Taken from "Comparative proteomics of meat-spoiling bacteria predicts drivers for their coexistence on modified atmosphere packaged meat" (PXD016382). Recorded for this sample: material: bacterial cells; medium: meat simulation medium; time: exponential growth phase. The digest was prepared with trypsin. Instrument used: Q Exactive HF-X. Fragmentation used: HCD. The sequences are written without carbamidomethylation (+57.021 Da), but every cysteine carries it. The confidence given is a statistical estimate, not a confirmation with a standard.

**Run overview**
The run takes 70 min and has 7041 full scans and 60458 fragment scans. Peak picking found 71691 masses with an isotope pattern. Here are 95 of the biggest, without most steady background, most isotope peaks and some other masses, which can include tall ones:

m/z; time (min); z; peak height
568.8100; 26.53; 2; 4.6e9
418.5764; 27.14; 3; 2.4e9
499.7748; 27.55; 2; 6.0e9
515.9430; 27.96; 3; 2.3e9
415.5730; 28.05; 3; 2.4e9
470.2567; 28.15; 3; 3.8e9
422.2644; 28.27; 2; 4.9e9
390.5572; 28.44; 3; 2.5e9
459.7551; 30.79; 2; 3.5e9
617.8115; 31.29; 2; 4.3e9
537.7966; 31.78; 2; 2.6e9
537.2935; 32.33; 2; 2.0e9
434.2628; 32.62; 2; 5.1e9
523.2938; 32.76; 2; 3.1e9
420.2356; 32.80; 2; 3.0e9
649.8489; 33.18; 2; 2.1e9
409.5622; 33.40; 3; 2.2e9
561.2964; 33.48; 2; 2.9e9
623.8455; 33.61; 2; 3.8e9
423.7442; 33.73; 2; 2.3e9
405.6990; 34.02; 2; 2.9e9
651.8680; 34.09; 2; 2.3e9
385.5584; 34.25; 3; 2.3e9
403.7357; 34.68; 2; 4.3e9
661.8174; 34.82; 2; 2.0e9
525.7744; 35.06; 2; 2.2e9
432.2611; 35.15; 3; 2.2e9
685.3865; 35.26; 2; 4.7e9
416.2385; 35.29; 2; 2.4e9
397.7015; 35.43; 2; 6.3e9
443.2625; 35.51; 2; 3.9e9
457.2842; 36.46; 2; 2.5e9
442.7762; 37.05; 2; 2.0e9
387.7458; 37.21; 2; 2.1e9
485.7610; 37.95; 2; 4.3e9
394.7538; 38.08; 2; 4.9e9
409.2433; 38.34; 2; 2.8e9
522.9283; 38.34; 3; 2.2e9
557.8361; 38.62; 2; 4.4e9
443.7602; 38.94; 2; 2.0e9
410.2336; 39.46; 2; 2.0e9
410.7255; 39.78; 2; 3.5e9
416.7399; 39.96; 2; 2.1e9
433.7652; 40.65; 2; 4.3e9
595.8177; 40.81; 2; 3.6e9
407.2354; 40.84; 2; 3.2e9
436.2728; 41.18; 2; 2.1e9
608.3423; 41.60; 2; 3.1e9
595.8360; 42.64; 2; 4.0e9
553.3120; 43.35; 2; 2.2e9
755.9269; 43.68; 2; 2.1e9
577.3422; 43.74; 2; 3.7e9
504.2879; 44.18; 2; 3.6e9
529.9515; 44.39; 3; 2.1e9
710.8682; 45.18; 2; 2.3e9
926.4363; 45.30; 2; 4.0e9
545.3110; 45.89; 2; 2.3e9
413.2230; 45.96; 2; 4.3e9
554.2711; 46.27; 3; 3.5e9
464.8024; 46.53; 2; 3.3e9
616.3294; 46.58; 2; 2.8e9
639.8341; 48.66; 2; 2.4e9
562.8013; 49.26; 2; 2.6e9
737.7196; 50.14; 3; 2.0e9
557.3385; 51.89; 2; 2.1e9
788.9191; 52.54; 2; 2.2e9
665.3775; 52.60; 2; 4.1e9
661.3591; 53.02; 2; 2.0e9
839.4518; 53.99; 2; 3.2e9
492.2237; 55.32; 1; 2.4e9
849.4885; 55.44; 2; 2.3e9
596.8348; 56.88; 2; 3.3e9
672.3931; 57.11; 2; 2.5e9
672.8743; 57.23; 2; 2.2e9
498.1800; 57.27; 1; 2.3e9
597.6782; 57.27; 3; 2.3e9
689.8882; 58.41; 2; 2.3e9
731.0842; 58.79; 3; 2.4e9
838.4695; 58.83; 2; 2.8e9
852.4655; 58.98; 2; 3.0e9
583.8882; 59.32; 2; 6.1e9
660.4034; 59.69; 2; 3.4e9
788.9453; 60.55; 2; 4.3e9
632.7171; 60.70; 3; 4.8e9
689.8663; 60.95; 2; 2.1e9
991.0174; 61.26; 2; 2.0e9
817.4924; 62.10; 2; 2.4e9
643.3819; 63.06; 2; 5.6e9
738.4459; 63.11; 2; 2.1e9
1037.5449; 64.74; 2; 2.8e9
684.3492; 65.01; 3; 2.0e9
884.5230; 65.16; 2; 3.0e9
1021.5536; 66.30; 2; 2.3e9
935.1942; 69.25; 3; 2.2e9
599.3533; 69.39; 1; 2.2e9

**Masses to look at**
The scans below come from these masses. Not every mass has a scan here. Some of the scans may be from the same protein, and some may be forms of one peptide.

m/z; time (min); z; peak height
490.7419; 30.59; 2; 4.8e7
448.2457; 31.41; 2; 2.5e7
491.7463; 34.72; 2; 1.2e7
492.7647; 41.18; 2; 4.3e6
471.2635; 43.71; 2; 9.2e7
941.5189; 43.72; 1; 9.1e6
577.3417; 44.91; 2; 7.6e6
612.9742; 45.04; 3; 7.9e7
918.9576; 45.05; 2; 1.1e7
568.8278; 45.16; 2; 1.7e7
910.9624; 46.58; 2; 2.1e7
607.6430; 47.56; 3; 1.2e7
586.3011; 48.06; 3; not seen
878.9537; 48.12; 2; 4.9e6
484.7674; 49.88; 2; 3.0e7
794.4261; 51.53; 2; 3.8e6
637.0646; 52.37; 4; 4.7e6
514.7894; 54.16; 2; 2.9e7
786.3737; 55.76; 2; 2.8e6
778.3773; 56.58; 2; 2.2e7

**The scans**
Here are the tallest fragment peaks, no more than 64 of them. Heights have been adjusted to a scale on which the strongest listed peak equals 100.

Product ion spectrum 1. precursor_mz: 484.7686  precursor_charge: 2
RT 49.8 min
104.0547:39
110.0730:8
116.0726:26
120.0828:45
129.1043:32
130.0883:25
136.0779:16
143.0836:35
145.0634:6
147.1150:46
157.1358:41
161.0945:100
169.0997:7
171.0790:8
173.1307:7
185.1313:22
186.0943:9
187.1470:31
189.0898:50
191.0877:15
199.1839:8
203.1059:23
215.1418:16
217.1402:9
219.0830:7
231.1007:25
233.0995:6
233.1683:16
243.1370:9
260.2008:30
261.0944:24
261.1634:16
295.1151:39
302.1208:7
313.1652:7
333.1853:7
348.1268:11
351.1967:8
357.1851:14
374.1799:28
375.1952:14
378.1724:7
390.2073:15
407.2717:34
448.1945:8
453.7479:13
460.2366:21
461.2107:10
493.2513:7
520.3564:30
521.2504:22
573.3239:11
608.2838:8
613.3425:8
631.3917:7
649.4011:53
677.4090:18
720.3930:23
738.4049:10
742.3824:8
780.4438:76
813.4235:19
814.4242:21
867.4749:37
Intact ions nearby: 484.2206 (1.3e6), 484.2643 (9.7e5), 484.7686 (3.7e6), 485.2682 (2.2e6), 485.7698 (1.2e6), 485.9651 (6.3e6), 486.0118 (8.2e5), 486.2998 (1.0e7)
Proposed sequence: TSMEIFIK (almost certain)
From: Acyl-CoA thioesterase (ykhA, A0A1D2JWZ4)
Ion assignments: 104.05 is M immonium | 120.08 is F immonium | 129.10 is y1-18 | 130.09 is y1-17 | 147.12 is y1 | 161.09 is a2 | 171.08 is b2-18 | 189.09 is b2 | 191.09 is int. SM-28 | 215.14 is int. EI-28 | 219.08 is int. SM | 233.10 is int. ME-28 | 233.17 is int. IF-28 | 243.14 is int. EI | 260.20 is y2 | 261.09 is int. ME | 261.16 is int. IF | 302.12 is b3-18 | 348.13 is int. SME | 374.18 is int. MEI | 390.21 is int. EIF | 407.27 is y3 | 461.21 is int. SMEI | 520.36 is y4 | 521.25 is int. MEIF | 631.39 is y5-18 | 649.40 is y5 | 780.44 is y6 | 867.47 is y7

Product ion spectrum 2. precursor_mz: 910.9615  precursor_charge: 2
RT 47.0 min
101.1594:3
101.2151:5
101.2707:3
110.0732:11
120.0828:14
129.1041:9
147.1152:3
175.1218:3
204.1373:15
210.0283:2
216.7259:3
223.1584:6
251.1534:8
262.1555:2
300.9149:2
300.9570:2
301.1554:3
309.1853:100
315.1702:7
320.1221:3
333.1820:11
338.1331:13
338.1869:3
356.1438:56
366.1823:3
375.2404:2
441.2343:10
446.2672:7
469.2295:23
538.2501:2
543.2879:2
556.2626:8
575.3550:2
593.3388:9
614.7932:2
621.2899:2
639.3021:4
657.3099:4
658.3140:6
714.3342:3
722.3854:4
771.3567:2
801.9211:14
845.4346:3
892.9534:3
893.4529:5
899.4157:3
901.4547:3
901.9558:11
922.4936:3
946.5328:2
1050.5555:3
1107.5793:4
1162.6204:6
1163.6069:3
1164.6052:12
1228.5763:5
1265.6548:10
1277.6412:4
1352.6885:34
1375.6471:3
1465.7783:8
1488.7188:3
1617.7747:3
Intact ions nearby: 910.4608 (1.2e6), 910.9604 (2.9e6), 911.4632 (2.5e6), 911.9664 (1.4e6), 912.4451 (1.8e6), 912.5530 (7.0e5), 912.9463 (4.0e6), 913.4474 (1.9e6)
Proposed sequence: MSHISTGGGASLEFIEGK (almost certain)
From: Phosphoglycerate kinase (pgk, A0A1D2KJJ8)
Ion assignments: 110.07 is H immonium | 120.08 is F immonium | 129.10 is y1-18 | 147.12 is y1 | 204.14 is y2 | 223.16 is int. HI-28 | 251.15 is int. HI | 315.17 is y3-18 | 333.18 is y3 | 338.13 is b3-18 | 338.19 is int. SHI | 356.14 is b3 | 441.23 is a4 | 446.27 is y4 | 469.23 is b4 | 538.25 is b5-18 | 556.26 is b5 | 593.34 is y5 | 614.79 is b13^2+ | 639.30 is b6-18 | 657.31 is b6 | 714.33 is b7 | 722.39 is y6 | 771.36 is b8 | 801.92 is y16^2+ | 845.43 is y17^2+ | 899.42 is b10 | 901.96 is parent-18^2+ | 922.49 is y8 | 1050.56 is y10 | 1107.58 is y11 | 1164.61 is y12 | 1228.58 is b13 | 1265.65 is y13 | 1352.69 is y14 | 1375.65 is b14 | 1465.78 is y15 | 1617.77 is b16
Likely co-fragmented peptide: KGDELDSEEELTVLSR/2 at m/z 910.46, with 175.12 is y1 | 262.16 is y2 | 301.16 is b3 | 375.24 is y3 | 543.29 is b5 | 575.36 is y5 | 658.31 is b6 | 946.53 is y8 | 1277.64 is y11

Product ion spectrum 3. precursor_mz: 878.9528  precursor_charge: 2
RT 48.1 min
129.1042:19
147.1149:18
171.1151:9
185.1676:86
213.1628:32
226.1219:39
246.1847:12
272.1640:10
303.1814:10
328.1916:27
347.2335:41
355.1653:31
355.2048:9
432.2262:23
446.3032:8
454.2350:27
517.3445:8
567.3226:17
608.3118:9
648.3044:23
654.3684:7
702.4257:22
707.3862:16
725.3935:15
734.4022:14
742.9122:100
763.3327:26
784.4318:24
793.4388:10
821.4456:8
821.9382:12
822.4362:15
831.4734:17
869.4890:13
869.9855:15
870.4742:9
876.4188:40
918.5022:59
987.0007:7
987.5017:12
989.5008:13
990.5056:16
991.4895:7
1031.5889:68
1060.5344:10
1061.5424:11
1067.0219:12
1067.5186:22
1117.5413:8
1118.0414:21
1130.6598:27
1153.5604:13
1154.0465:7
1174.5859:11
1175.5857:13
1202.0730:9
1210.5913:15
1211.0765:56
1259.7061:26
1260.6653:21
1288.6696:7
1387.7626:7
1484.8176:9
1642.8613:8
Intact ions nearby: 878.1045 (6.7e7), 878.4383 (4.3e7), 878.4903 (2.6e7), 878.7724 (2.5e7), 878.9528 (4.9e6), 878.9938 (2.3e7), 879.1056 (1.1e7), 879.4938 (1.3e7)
Proposed sequence: AADDFYDKVLASNTVK (about even)
From: VOC family protein (CNY62_08895, A0A1D2JZY2), if the peptide is right
Ion assignments: 147.11 is y1 | 246.18 is y2 | 347.23 is y3

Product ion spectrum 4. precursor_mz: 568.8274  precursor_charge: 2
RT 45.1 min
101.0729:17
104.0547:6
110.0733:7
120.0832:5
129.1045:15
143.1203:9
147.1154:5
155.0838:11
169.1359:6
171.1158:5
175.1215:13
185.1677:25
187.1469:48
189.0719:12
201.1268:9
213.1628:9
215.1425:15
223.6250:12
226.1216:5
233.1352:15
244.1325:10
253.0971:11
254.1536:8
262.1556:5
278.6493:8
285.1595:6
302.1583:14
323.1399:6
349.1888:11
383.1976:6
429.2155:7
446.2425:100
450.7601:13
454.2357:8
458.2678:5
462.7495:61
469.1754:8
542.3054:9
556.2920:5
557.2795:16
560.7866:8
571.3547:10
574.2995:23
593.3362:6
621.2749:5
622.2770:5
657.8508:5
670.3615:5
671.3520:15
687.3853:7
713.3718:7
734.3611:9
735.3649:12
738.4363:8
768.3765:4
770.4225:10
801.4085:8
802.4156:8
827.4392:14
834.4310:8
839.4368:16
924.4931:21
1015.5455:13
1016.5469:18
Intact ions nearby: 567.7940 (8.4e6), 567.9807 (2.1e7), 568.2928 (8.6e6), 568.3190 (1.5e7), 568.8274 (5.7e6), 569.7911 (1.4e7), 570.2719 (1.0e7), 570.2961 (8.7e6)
Proposed sequence: VLPGVEALNN[Ammonia-loss]K (less likely) or VLPGVEALN[Ammonia-loss]NK (less likely)
The site of the modification is ambiguous.
From: Phosphoglycerate kinase (pgk, A0A1D2KJJ8), if the peptide is right
Ion assignments, assuming the first: 129.10 is y1-18 | 147.12 is y1 | 185.17 is a2 | 213.16 is b2 | 226.12 is y2-18 | 244.13 is y2 | 454.24 is y4-17 | 462.75 is y9^2+ | 542.31 is y5 | 671.35 is y6 | 770.42 is y7 | 827.44 is y8 | 924.49 is y9

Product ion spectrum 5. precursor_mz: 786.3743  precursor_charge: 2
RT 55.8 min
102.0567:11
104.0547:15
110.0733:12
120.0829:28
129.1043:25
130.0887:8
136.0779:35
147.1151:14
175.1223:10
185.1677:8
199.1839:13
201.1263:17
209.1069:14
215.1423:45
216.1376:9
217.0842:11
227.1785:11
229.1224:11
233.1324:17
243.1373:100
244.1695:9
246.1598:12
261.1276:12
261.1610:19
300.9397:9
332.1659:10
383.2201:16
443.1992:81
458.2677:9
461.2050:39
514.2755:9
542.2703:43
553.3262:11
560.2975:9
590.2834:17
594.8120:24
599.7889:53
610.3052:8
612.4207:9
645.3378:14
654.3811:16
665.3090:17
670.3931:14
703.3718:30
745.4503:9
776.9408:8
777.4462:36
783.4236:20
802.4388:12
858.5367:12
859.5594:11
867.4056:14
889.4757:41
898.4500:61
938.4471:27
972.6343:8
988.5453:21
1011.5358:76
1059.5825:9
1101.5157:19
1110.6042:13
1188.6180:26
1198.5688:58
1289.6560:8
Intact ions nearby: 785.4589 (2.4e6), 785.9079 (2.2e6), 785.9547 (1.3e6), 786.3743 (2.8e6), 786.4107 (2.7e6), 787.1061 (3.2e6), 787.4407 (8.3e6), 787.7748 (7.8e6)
Proposed sequence: LEMPYAEQFW[Oxidation]GGK (more likely than not)
From: VOC family protein (CNY62_08895, A0A1D2JZY2), if the peptide is right
Ion assignments: 102.06 is E immonium | 104.05 is M immonium | 120.08 is F immonium | 129.10 is y1-18 | 130.09 is y1-17 | 136.08 is Y immonium | 147.12 is y1 | 215.14 is a2 | 243.14 is b2 | 261.16 is y3 | 332.17 is int. PYA | 599.79 is y10^2+ | 610.31 is y5 | 665.31 is y11^2+ | 867.41 is y7 | 938.45 is y8 | 1101.52 is y9 | 1198.57 is y10

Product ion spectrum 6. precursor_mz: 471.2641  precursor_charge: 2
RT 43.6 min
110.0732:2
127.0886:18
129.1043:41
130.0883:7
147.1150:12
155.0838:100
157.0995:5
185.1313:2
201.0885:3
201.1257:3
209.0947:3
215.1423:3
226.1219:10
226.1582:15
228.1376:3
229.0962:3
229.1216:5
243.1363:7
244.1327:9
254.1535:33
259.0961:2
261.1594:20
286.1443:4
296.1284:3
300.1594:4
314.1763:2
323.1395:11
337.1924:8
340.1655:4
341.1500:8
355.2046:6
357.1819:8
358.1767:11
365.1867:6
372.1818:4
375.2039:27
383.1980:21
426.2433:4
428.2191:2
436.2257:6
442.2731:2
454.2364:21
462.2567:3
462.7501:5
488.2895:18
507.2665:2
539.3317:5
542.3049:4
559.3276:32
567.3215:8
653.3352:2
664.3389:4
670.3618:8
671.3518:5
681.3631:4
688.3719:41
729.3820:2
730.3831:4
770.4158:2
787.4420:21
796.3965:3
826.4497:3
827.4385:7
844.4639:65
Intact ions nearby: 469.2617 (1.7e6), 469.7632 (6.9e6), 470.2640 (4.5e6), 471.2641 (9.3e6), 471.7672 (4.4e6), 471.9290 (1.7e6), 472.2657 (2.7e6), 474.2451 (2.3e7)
Proposed sequence: PGVEALNNK (almost certain)
From: Phosphoglycerate kinase (pgk, A0A1D2KJJ8)
Ion assignments: 127.09 is a2 | 129.10 is y1-18 | 130.09 is y1-17 | 147.12 is y1 | 155.08 is b2 | 157.10 is int. GV | 185.13 is int. AL | 201.09 is int. EA | 201.13 is int. VE-28 | 226.16 is a3 | 228.14 is int. LN | 229.10 is int. NN | 229.12 is int. VE | 244.13 is y2-17 | 254.15 is b3 | 261.16 is y2 | 286.14 is int. GVE | 300.16 is int. VEA | 314.18 is int. EAL | 355.20 is a4 | 357.18 is int. GVEA | 358.18 is y3-17 | 365.19 is b4-18 | 375.20 is y3 | 383.20 is b4 | 426.24 is a5 | 428.22 is int. EALN | 436.23 is b5-18 | 454.24 is b5 | 462.26 is parent-18^2+ | 462.75 is parent-17^2+ | 488.29 is y4 | 542.30 is y5-17 | 559.33 is y5 | 567.32 is b6 | 664.34 is b7-17 | 670.36 is y6-18 | 671.35 is y6-17 | 681.36 is b7 | 688.37 is y6 | 770.42 is y7-17 | 787.44 is y7 | 826.45 is y8-18 | 827.44 is y8-17 | 844.46 is y8

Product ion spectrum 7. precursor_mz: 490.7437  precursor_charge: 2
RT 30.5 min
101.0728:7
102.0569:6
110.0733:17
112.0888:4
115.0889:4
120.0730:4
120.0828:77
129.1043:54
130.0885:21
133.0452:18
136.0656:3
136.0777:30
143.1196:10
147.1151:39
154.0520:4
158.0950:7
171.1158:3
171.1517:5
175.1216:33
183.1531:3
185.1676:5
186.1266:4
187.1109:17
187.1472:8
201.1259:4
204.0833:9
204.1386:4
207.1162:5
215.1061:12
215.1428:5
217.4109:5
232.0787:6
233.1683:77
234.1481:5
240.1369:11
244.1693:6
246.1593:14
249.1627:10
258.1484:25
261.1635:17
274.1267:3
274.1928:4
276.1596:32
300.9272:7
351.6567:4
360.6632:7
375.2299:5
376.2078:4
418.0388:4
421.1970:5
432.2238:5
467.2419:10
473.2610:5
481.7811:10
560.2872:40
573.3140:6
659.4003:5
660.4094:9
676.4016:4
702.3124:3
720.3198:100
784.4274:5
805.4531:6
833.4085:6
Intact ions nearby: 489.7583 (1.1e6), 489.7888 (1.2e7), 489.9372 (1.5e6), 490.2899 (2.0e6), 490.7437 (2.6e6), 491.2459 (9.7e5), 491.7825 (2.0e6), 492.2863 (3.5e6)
Proposed sequence: FICAGGEAR (highly likely)
From: Acyl-CoA thioesterase (ykhA, A0A1D2JWZ4)
Ion assignments: 102.06 is E immonium | 112.09 is R-17 immonium | 120.08 is F immonium | 133.05 is C(cam) immonium | 158.10 is y1-17 | 175.12 is y1 | 204.08 is int. CA-28 | 232.08 is int. CA | 233.17 is a2 | 246.16 is y2 | 261.16 is b2 | 274.13 is int. IC | 351.66 is y7-18^2+ | 360.66 is y7^2+ | 421.20 is b3 | 432.22 is y4 | 560.29 is y6 | 702.31 is y7-18 | 720.32 is y7 | 833.41 is y8

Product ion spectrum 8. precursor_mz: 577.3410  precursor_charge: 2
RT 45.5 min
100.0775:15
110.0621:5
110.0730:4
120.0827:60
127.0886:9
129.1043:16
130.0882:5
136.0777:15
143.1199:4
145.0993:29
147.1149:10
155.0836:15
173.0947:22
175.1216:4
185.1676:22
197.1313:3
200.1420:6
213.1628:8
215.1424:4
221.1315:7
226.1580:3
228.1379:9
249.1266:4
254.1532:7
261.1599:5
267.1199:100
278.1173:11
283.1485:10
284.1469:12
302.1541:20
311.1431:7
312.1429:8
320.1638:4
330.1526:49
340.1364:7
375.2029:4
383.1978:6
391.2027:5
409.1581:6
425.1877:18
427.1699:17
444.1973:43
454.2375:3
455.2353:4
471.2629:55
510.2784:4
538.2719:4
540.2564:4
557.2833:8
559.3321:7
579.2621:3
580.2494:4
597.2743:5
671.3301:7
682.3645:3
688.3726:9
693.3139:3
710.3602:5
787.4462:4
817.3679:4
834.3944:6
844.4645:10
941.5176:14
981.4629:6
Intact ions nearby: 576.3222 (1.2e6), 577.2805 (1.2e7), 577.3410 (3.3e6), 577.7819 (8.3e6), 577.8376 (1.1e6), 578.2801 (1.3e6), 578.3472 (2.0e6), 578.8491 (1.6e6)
Against scan 6, the neutral mass is about 212.15 Da heavier. Shared peaks include scan 6's y1, y2, y3, y5, y6, y7 and y8.
Proposed sequence: VLPGVEALNNK (almost certain)
From: Phosphoglycerate kinase (pgk, A0A1D2KJJ8)
Ion assignments: 129.10 is y1-18 | 130.09 is y1-17 | 147.11 is y1 | 185.17 is a2 | 213.16 is b2 | 261.16 is y2 | 375.20 is y3 | 471.26 is y9^2+ | 559.33 is y5 | 688.37 is y6 | 787.45 is y7 | 844.46 is y8 | 941.52 is y9

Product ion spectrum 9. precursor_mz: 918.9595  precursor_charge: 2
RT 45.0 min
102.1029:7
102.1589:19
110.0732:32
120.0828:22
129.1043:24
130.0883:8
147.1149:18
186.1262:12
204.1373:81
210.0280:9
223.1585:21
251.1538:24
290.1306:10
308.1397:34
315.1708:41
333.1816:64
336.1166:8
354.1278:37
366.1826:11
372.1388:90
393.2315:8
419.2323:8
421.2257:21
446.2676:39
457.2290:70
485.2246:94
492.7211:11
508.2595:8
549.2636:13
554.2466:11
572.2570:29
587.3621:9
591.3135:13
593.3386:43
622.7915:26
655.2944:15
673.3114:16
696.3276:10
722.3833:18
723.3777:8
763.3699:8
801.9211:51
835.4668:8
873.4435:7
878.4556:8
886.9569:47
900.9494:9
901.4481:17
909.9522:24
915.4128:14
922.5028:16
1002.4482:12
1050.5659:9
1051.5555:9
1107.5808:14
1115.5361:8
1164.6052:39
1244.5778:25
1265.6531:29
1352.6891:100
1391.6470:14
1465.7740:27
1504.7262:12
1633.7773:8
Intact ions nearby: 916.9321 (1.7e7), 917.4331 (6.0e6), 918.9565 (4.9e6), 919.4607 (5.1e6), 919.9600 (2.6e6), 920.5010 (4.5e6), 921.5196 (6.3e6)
Against scan 2, this peptide measures about 16.00 Da heavier. Recurring here: scan 2's y8, y10, y11, y12, y13, y14, y15 and y16^2+. Shifted by that mass: that scan's b3 to 372.14, b4 to 485.22, b5 to 572.26, b6 to 673.31, b10 to 915.41.
Proposed sequence: M[Oxidation]SHISTGGGASLEFIEGK (almost certain)
From: Phosphoglycerate kinase (pgk, A0A1D2KJJ8)
Ion assignments: 110.07 is H immonium | 120.08 is F immonium | 129.10 is y1-18 | 130.09 is y1-17 | 147.11 is y1 | 186.13 is y2-18 | 204.14 is y2 | 223.16 is int. HI-28 | 251.15 is int. HI | 308.14 is b3-64 | 315.17 is y3-18 | 333.18 is y3 | 354.13 is b3-18 | 372.14 is b3 | 421.23 is b4-64 | 446.27 is y4 | 457.23 is a4 | 485.22 is b4 | 492.72 is b11-18^2+ | 508.26 is b5-64 | 549.26 is b12-18^2+ | 554.25 is b5-18 | 572.26 is b5 | 593.34 is y5 | 622.79 is b13^2+ | 655.29 is b6-18 | 673.31 is b6 | 696.33 is b14^2+ | 722.38 is y6 | 801.92 is y16^2+ | 835.47 is y7 | 886.96 is parent-64^2+ | 909.95 is parent-18^2+ | 915.41 is b10 | 922.50 is y8 | 1002.45 is b11 | 1050.57 is y10 | 1107.58 is y11 | 1115.54 is b12 | 1164.61 is y12 | 1244.58 is b13 | 1265.65 is y13 | 1352.69 is y14 | 1391.65 is b14 | 1465.77 is y15 | 1504.73 is b15 | 1633.78 is b16

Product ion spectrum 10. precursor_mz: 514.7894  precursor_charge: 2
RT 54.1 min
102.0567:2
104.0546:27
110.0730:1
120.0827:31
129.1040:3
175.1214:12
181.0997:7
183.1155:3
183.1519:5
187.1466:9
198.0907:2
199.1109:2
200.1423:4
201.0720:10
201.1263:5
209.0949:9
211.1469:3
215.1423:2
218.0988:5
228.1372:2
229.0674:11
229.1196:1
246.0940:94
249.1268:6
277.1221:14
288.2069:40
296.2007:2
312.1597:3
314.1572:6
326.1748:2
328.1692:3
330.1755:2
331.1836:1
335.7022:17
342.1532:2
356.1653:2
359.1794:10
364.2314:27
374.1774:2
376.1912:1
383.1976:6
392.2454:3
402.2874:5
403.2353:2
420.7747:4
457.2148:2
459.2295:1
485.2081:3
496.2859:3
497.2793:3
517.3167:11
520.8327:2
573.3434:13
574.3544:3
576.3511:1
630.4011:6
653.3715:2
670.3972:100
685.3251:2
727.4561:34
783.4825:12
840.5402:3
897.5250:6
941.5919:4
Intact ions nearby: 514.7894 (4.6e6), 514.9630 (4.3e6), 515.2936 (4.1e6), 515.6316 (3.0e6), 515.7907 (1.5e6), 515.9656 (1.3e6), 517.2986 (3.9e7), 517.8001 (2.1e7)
Proposed sequence: MNLPGLDLR (almost certain)
From: UPF0637 protein CNY62_02315 (CNY62_02315, A0A1D2LTP5)
Ion assignments: 104.05 is M immonium | 175.12 is y1 | 183.15 is int. LP-28 | 200.14 is int. NL-28 | 201.13 is int. LD-28 | 211.15 is int. LP | 218.10 is a2 | 228.14 is int. NL | 229.07 is b2-17 | 229.12 is int. LD | 246.09 is b2 | 288.21 is y2 | 331.18 is a3 | 335.70 is y6^2+ | 342.15 is b3-17 | 359.18 is b3 | 383.20 is int. PGLD | 392.25 is y7^2+ | 403.24 is y3 | 496.29 is int. PGLDL | 573.34 is y5 | 653.37 is y6-17 | 670.40 is y6 | 783.48 is y7 | 897.53 is y8

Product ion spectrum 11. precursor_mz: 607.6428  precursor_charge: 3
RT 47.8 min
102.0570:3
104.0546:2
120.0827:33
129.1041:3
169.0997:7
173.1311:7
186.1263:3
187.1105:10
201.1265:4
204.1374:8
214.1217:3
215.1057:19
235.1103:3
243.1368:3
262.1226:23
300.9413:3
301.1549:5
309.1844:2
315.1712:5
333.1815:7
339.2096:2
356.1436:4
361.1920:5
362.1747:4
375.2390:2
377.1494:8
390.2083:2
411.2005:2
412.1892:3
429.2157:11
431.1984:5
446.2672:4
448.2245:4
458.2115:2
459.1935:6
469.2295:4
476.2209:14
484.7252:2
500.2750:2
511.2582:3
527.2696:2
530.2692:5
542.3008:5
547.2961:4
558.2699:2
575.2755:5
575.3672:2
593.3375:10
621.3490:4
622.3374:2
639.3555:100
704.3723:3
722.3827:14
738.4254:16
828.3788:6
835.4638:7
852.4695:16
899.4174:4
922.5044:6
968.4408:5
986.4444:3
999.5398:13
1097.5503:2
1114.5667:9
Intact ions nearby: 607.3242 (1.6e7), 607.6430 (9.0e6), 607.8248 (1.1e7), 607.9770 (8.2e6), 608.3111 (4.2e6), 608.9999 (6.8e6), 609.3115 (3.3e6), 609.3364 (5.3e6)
The same neutral mass as scan 2, at another charge. The peaks in common include that scan's b4, b10, y2, y3, y4, y5, y6 and y8.
Proposed sequence: MSHISTGGGASLEFIEGK (almost certain)
From: Phosphoglycerate kinase (pgk, A0A1D2KJJ8)
Ion assignments: 102.06 is E immonium | 104.05 is M immonium | 120.08 is F immonium | 129.10 is y1-18 | 186.13 is y2-18 | 187.11 is y2-17 | 204.14 is y2 | 315.17 is y3-18 | 333.18 is y3 | 356.14 is b3 | 390.21 is int. LEF | 446.27 is y4 | 469.23 is b4 | 484.73 is b11-18^2+ | 593.34 is y5 | 704.37 is y6-18 | 722.38 is y6 | 828.38 is b9 | 835.46 is y7 | 899.42 is b10 | 922.50 is y8 | 968.44 is b11-18 | 986.44 is b11

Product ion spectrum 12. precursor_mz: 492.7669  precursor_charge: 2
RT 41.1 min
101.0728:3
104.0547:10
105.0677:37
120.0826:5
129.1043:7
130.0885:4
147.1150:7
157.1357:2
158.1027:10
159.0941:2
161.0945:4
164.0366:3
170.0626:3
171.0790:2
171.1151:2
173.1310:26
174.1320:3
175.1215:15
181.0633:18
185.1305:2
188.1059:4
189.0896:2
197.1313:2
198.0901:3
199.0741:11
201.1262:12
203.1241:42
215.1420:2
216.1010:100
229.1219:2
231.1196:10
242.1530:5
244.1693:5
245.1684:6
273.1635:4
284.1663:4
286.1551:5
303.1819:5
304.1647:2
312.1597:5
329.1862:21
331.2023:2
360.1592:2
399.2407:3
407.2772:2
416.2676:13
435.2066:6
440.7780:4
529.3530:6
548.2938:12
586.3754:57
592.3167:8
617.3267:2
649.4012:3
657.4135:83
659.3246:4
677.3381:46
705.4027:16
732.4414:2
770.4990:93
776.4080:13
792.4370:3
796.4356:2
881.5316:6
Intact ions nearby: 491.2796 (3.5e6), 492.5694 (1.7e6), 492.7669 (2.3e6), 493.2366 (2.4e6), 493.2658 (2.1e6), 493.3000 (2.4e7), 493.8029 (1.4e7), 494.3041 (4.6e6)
Against scan 1, this peptide measures about 16.00 Da heavier. Shared peaks include that scan's b2, y1 and y5. Shifted by that mass: that scan's y6 to 796.44.
Proposed sequence: TSM[Oxidation]EIFIK (highly likely)
From: Acyl-CoA thioesterase (ykhA, A0A1D2JWZ4)
Ion assignments: 104.05 is M immonium | 120.08 is F immonium | 130.09 is y1-17 | 147.12 is y1 | 161.09 is a2 | 171.08 is b2-18 | 189.09 is b2 | 649.40 is y5 | 796.44 is y6

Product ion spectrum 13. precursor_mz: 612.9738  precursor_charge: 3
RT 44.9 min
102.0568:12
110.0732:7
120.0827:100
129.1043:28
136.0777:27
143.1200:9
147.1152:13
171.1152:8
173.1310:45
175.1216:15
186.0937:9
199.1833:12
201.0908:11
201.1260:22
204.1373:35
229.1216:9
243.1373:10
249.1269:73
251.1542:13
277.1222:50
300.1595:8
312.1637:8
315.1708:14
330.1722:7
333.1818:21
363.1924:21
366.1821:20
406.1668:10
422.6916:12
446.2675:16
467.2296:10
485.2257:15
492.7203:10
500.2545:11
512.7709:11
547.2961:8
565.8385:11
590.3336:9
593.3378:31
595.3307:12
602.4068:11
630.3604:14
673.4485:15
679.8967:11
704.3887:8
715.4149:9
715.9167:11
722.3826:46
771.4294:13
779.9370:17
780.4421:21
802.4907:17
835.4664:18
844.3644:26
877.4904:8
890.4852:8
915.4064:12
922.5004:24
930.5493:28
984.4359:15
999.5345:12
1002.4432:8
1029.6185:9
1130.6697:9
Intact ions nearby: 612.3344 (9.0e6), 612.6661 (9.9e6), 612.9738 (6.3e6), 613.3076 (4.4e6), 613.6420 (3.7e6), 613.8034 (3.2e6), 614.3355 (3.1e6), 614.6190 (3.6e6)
The same neutral mass as scan 9, at another charge and at about the same time. The peaks in common include that scan's y1, y2, y3, y4, y5, y6, y7 and y8.
Proposed sequence: M[Oxidation]SHISTGGGASLEFIEGK (almost certain)
From: Phosphoglycerate kinase (pgk, A0A1D2KJJ8)
Ion assignments: 102.06 is E immonium | 110.07 is H immonium | 120.08 is F immonium | 129.10 is y1-18 | 147.12 is y1 | 204.14 is y2 | 300.16 is int. IEG | 315.17 is y3-18 | 330.17 is int. SLE | 333.18 is y3 | 422.69 is b9^2+ | 446.27 is y4 | 485.23 is b4 | 492.72 is b11-18^2+ | 593.34 is y5 | 722.38 is y6 | 835.47 is y7 | 915.41 is b10 | 922.50 is y8 | 984.44 is b11-18 | 1002.44 is b11
Likely co-fragmented peptide: FEEAVETVQEASVLKR/3 at m/z 612.33, with 175.12 is y1 | 277.12 is b2 | 406.17 is b3 | 602.41 is y5 | 673.45 is y6 | 802.49 is y7 | 930.55 is y8 | 1029.62 is y9 | 1130.67 is y10

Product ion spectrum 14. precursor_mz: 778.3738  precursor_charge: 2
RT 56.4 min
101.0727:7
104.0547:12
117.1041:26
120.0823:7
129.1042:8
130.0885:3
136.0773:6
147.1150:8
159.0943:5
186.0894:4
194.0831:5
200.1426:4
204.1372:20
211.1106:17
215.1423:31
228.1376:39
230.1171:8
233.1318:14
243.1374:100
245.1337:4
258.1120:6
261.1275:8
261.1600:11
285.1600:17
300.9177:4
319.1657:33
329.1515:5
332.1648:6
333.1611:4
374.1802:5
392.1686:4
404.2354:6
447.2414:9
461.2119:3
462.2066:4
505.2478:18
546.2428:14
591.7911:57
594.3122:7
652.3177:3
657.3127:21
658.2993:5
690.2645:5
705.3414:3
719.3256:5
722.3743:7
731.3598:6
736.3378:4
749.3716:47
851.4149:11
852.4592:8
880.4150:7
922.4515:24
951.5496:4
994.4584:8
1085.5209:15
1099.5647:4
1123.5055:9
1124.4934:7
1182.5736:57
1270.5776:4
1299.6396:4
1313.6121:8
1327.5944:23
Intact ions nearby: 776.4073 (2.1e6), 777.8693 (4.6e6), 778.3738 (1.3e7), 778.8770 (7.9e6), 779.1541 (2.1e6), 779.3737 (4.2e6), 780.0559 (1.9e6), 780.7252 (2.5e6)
Proposed sequence: LEMPYAEQFWGGK (highly likely)
From: VOC family protein (CNY62_08895, A0A1D2JZY2)
Ion assignments: 101.07 is Q immonium | 104.05 is M immonium | 120.08 is F immonium | 129.10 is y1-18 | 130.09 is y1-17 | 136.08 is Y immonium | 147.12 is y1 | 159.09 is W immonium | 204.14 is y2 | 215.14 is a2 | 230.12 is int. EQ-28 | 233.13 is int. PY-28 | 243.14 is b2 | 258.11 is int. EQ | 261.13 is int. PY | 261.16 is y3 | 329.15 is int. AEQ | 332.16 is int. PYA | 374.18 is b3 | 392.17 is int. MPY | 447.24 is y4 | 461.21 is int. PYAE | 591.79 is y10^2+ | 594.31 is y5 | 657.31 is y11^2+ | 705.34 is b6 | 722.37 is y6 | 736.34 is int. PYAEQF | 851.41 is y7 | 922.45 is y8 | 1085.52 is y9 | 1182.57 is y10 | 1313.61 is y11

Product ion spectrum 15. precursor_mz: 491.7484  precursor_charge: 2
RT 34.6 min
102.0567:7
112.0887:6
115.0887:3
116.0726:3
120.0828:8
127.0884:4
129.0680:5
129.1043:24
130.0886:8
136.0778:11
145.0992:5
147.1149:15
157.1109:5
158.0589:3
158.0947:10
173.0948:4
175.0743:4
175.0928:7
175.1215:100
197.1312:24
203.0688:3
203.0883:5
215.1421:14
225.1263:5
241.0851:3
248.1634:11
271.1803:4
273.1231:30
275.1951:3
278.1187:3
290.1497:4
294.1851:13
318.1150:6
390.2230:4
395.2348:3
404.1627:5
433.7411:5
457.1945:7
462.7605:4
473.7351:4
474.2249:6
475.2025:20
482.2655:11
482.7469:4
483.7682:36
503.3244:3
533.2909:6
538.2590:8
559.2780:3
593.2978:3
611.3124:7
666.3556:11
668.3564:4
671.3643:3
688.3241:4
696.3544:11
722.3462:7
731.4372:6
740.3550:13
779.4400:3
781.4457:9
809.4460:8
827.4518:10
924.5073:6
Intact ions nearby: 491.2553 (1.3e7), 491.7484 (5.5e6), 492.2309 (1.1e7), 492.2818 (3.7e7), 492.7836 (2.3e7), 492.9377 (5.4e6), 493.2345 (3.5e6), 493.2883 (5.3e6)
Proposed sequence: EIEESFTK (almost certain)
From: UPF0637 protein CNY62_02315 (CNY62_02315, A0A1D2LTP5)
Ion assignments: 102.06 is a1 | 120.08 is F immonium | 129.10 is y1-18 | 130.09 is y1-17 | 147.11 is y1 | 215.14 is a2 | 225.13 is b2-18 | 248.16 is y2 | 395.23 is y3 | 482.27 is y4 | 593.30 is y5-18 | 611.31 is y5 | 722.35 is y6-18 | 740.36 is y6
Likely co-fragmented peptide: RGVGYYLR/2 at m/z 492.28, with 175.12 is y1 | 533.29 is b5 | 671.36 is y5 | 696.35 is b6 | 809.45 is b7 | 827.45 is y7

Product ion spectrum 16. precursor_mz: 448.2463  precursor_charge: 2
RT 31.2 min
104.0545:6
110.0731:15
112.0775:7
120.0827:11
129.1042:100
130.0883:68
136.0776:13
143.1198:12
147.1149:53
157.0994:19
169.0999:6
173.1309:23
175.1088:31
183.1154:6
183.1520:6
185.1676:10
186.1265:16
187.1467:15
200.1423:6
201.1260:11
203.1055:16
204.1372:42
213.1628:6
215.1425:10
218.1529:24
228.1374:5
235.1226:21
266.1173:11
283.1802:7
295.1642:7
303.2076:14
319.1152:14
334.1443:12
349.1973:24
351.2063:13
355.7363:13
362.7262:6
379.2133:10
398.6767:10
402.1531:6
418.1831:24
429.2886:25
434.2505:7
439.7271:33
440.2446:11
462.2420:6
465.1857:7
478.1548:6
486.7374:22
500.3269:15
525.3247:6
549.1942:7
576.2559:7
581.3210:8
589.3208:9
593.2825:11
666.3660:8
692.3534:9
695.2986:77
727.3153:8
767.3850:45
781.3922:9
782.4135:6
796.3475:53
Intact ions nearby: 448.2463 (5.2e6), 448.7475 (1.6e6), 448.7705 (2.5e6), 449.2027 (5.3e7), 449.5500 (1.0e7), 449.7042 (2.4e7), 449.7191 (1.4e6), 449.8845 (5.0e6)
Proposed sequence: KGEFMVGK (almost certain)
From: UPF0637 protein CNY62_02315 (CNY62_02315, A0A1D2LTP5)
Ion assignments: 104.05 is M immonium | 120.08 is F immonium | 129.10 is y1-18 | 130.09 is y1-17 | 147.11 is y1 | 169.10 is b2-17 | 186.13 is b2 | 204.14 is y2 | 303.21 is y3 | 334.14 is int. GEF | 434.25 is y4 | 462.24 is b4 | 465.19 is int. GEFM | 576.26 is b5-17 | 581.32 is y5 | 593.28 is b5 | 692.35 is b6 | 767.39 is y7

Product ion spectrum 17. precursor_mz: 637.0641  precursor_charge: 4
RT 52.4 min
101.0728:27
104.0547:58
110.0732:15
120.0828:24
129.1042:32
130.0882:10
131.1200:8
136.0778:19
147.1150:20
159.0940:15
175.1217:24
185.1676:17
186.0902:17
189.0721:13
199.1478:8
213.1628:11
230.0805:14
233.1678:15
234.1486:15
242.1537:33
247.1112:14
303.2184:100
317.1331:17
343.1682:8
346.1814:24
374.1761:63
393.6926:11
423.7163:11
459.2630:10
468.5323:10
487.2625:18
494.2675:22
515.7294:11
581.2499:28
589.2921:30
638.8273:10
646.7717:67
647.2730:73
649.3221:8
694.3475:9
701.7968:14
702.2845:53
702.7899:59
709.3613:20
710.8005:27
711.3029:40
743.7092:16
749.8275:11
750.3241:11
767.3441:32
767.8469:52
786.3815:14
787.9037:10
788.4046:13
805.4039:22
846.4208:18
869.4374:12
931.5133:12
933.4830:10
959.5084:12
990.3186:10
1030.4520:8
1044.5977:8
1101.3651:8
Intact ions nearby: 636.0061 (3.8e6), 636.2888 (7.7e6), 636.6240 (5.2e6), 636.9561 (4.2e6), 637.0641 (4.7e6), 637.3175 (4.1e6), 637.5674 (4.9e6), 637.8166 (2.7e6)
Proposed sequence: MGQFTDKYGIQWMLHSQPYSK (almost certain)
From: VOC family protein (CNY62_08895, A0A1D2JZY2)
Ion assignments: 101.07 is Q immonium | 104.05 is M immonium | 110.07 is H immonium | 120.08 is F immonium | 129.10 is y1-18 | 130.09 is y1-17 | 136.08 is Y immonium | 147.12 is y1 | 159.09 is W immonium | 189.07 is b2 | 234.15 is y2 | 317.13 is b3 | 346.18 is y6-18^2+ | 423.72 is y7^2+ | 494.27 is y4 | 709.36 is y6 | 743.71 is y18^3+ | 787.90 is y13^2+ | 788.40 is y13^2+ iso1 | 805.40 is y20^3+ | 846.42 is y7 | 869.44 is y14^2+ | 933.48 is y15^2+ | 959.51 is y8

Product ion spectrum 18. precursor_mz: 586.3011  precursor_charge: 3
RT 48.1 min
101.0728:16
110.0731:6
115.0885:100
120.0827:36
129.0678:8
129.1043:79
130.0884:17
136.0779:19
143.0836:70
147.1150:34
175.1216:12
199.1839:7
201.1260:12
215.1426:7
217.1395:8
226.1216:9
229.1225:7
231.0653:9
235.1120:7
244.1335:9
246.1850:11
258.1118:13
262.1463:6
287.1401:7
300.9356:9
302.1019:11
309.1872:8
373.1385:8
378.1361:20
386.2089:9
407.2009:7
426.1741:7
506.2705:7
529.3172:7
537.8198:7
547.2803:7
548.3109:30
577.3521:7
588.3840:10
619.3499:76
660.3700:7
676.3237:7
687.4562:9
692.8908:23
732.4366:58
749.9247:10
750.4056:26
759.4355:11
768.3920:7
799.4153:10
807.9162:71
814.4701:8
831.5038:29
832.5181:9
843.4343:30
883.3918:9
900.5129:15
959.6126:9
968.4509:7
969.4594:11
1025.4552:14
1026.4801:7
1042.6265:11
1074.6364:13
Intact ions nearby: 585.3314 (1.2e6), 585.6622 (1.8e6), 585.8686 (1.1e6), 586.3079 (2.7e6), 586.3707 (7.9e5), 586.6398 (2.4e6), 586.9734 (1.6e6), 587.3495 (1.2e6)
Proposed sequence: AADDFYDKVLASNTVK (highly likely)
From: VOC family protein (CNY62_08895, A0A1D2JZY2)
Ion assignments: 115.09 is a2 | 120.08 is F immonium | 129.10 is y1-18 | 130.09 is y1-17 | 136.08 is Y immonium | 143.08 is b2 | 147.12 is y1 | 201.13 is int. TV | 231.07 is int. DD | 244.13 is int. DK | 246.19 is y2 | 258.11 is b3 | 302.10 is int. ADD | 373.14 is b4 | 378.14 is int. DDF | 386.21 is int. LASN | 407.20 is int. YDK | 426.17 is int. DFY | 506.27 is int. YDKV | 537.82 is y10^2+ | 548.31 is y5 | 619.35 is y6 | 692.89 is y12^2+ | 732.44 is y7 | 750.41 is y13^2+ | 807.92 is y14^2+ | 831.50 is y8 | 843.43 is y15^2+ | 1074.64 is y10

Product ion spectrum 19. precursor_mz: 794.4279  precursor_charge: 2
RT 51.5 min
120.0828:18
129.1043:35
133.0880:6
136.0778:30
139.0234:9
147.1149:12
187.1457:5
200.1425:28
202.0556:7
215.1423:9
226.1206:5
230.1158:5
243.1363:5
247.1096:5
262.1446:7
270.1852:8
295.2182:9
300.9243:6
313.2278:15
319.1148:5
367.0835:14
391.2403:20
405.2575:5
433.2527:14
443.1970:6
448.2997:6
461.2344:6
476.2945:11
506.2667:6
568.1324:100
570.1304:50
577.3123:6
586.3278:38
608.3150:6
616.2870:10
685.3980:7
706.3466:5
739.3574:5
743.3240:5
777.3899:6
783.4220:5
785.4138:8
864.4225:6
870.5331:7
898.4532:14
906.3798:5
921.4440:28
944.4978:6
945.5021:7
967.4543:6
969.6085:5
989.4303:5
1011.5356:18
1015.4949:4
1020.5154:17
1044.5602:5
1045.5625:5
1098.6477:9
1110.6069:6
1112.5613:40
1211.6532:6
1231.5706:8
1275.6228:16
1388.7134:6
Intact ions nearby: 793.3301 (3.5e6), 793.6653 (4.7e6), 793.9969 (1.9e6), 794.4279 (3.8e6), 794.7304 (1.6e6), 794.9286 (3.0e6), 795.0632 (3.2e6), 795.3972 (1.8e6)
Proposed sequence: AKIYPYLMFENAK (almost certain)
From: VOC family protein (CNY62_08895, A0A1D2JZY2)
Ion assignments: 120.08 is F immonium | 129.10 is y1-18 | 136.08 is Y immonium | 147.11 is y1 | 200.14 is b2 | 295.22 is b3-18 | 313.23 is b3 | 405.26 is int. KIY | 448.30 is a4 | 476.29 is b4 | 608.32 is y5 | 739.36 is y6 | 1112.56 is y9 | 1275.62 is y10 | 1388.71 is y11
Likely co-fragmented peptide: ELPKGDDETYTIVGSAEADPFK/3 at m/z 794.73, with 243.14 is b2 | 391.24 is y3 | 506.27 is y4 | 706.35 is y6 | 777.39 is y7 | 864.42 is y8 | 921.44 is y9 | 1020.52 is y10

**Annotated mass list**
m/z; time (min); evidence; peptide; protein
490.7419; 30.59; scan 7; FICAGGEAR; ykhA
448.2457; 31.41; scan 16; KGEFMVGK; UPF0637 protein CNY62_02315 (A0A1D2LTP5)
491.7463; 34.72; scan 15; EIEESFTK; UPF0637 protein CNY62_02315 (A0A1D2LTP5)
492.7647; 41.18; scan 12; TSM[Oxidation]EIFIK; ykhA
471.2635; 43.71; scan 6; PGVEALNNK; pgk
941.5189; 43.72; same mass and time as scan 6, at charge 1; PGVEALNNK; pgk
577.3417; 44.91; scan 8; VLPGVEALNNK; pgk
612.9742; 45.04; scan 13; M[Oxidation]SHISTGGGASLEFIEGK; pgk
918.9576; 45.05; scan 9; M[Oxidation]SHISTGGGASLEFIEGK; pgk
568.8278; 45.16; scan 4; VLPGVEALNN[Ammonia-loss]K (only a guess); pgk, if the peptide is right
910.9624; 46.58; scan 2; MSHISTGGGASLEFIEGK; pgk
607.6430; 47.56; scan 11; MSHISTGGGASLEFIEGK; pgk
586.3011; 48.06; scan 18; AADDFYDKVLASNTVK; VOC family protein (A0A1D2JZY2)
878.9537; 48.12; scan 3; AADDFYDKVLASNTVK (uncertain); VOC family protein (A0A1D2JZY2), if the peptide is right
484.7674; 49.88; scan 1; TSMEIFIK; ykhA
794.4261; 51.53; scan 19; AKIYPYLMFENAK; VOC family protein (A0A1D2JZY2)
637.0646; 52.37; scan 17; MGQFTDKYGIQWMLHSQPYSK; VOC family protein (A0A1D2JZY2)
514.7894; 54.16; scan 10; MNLPGLDLR; UPF0637 protein CNY62_02315 (A0A1D2LTP5)
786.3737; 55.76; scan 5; LEMPYAEQFW[Oxidation]GGK (uncertain); VOC family protein (A0A1D2JZY2), if the peptide is right
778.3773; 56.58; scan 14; LEMPYAEQFWGGK; VOC family protein (A0A1D2JZY2)

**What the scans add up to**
- Scans 1, 7 and 12: 2 peptides of Acyl-CoA thioesterase (ykhA, A0A1D2JWZ4). These scans cover residues 86-93 and 138-146 of its 172 residues.
- Scans 2, 6, 8, 9, 11 and 13: 3 peptides of Phosphoglycerate kinase (pgk, A0A1D2KJJ8). These scans cover residues 365-393 of its 393 residues. Scan 4 may belong here too.
- Scans 10, 15 and 16: 3 peptides of UPF0637 protein CNY62_02315 (CNY62_02315, A0A1D2LTP5). These scans cover residues 14-22, 162-169 and 187-194 of its 205 residues.
- Scans 14, 17, 18 and 19: 4 peptides of VOC family protein (CNY62_08895, A0A1D2JZY2). These scans cover residues 2-14 and 97-146 of its 150 residues. Scans 3 and 5 may belong here too.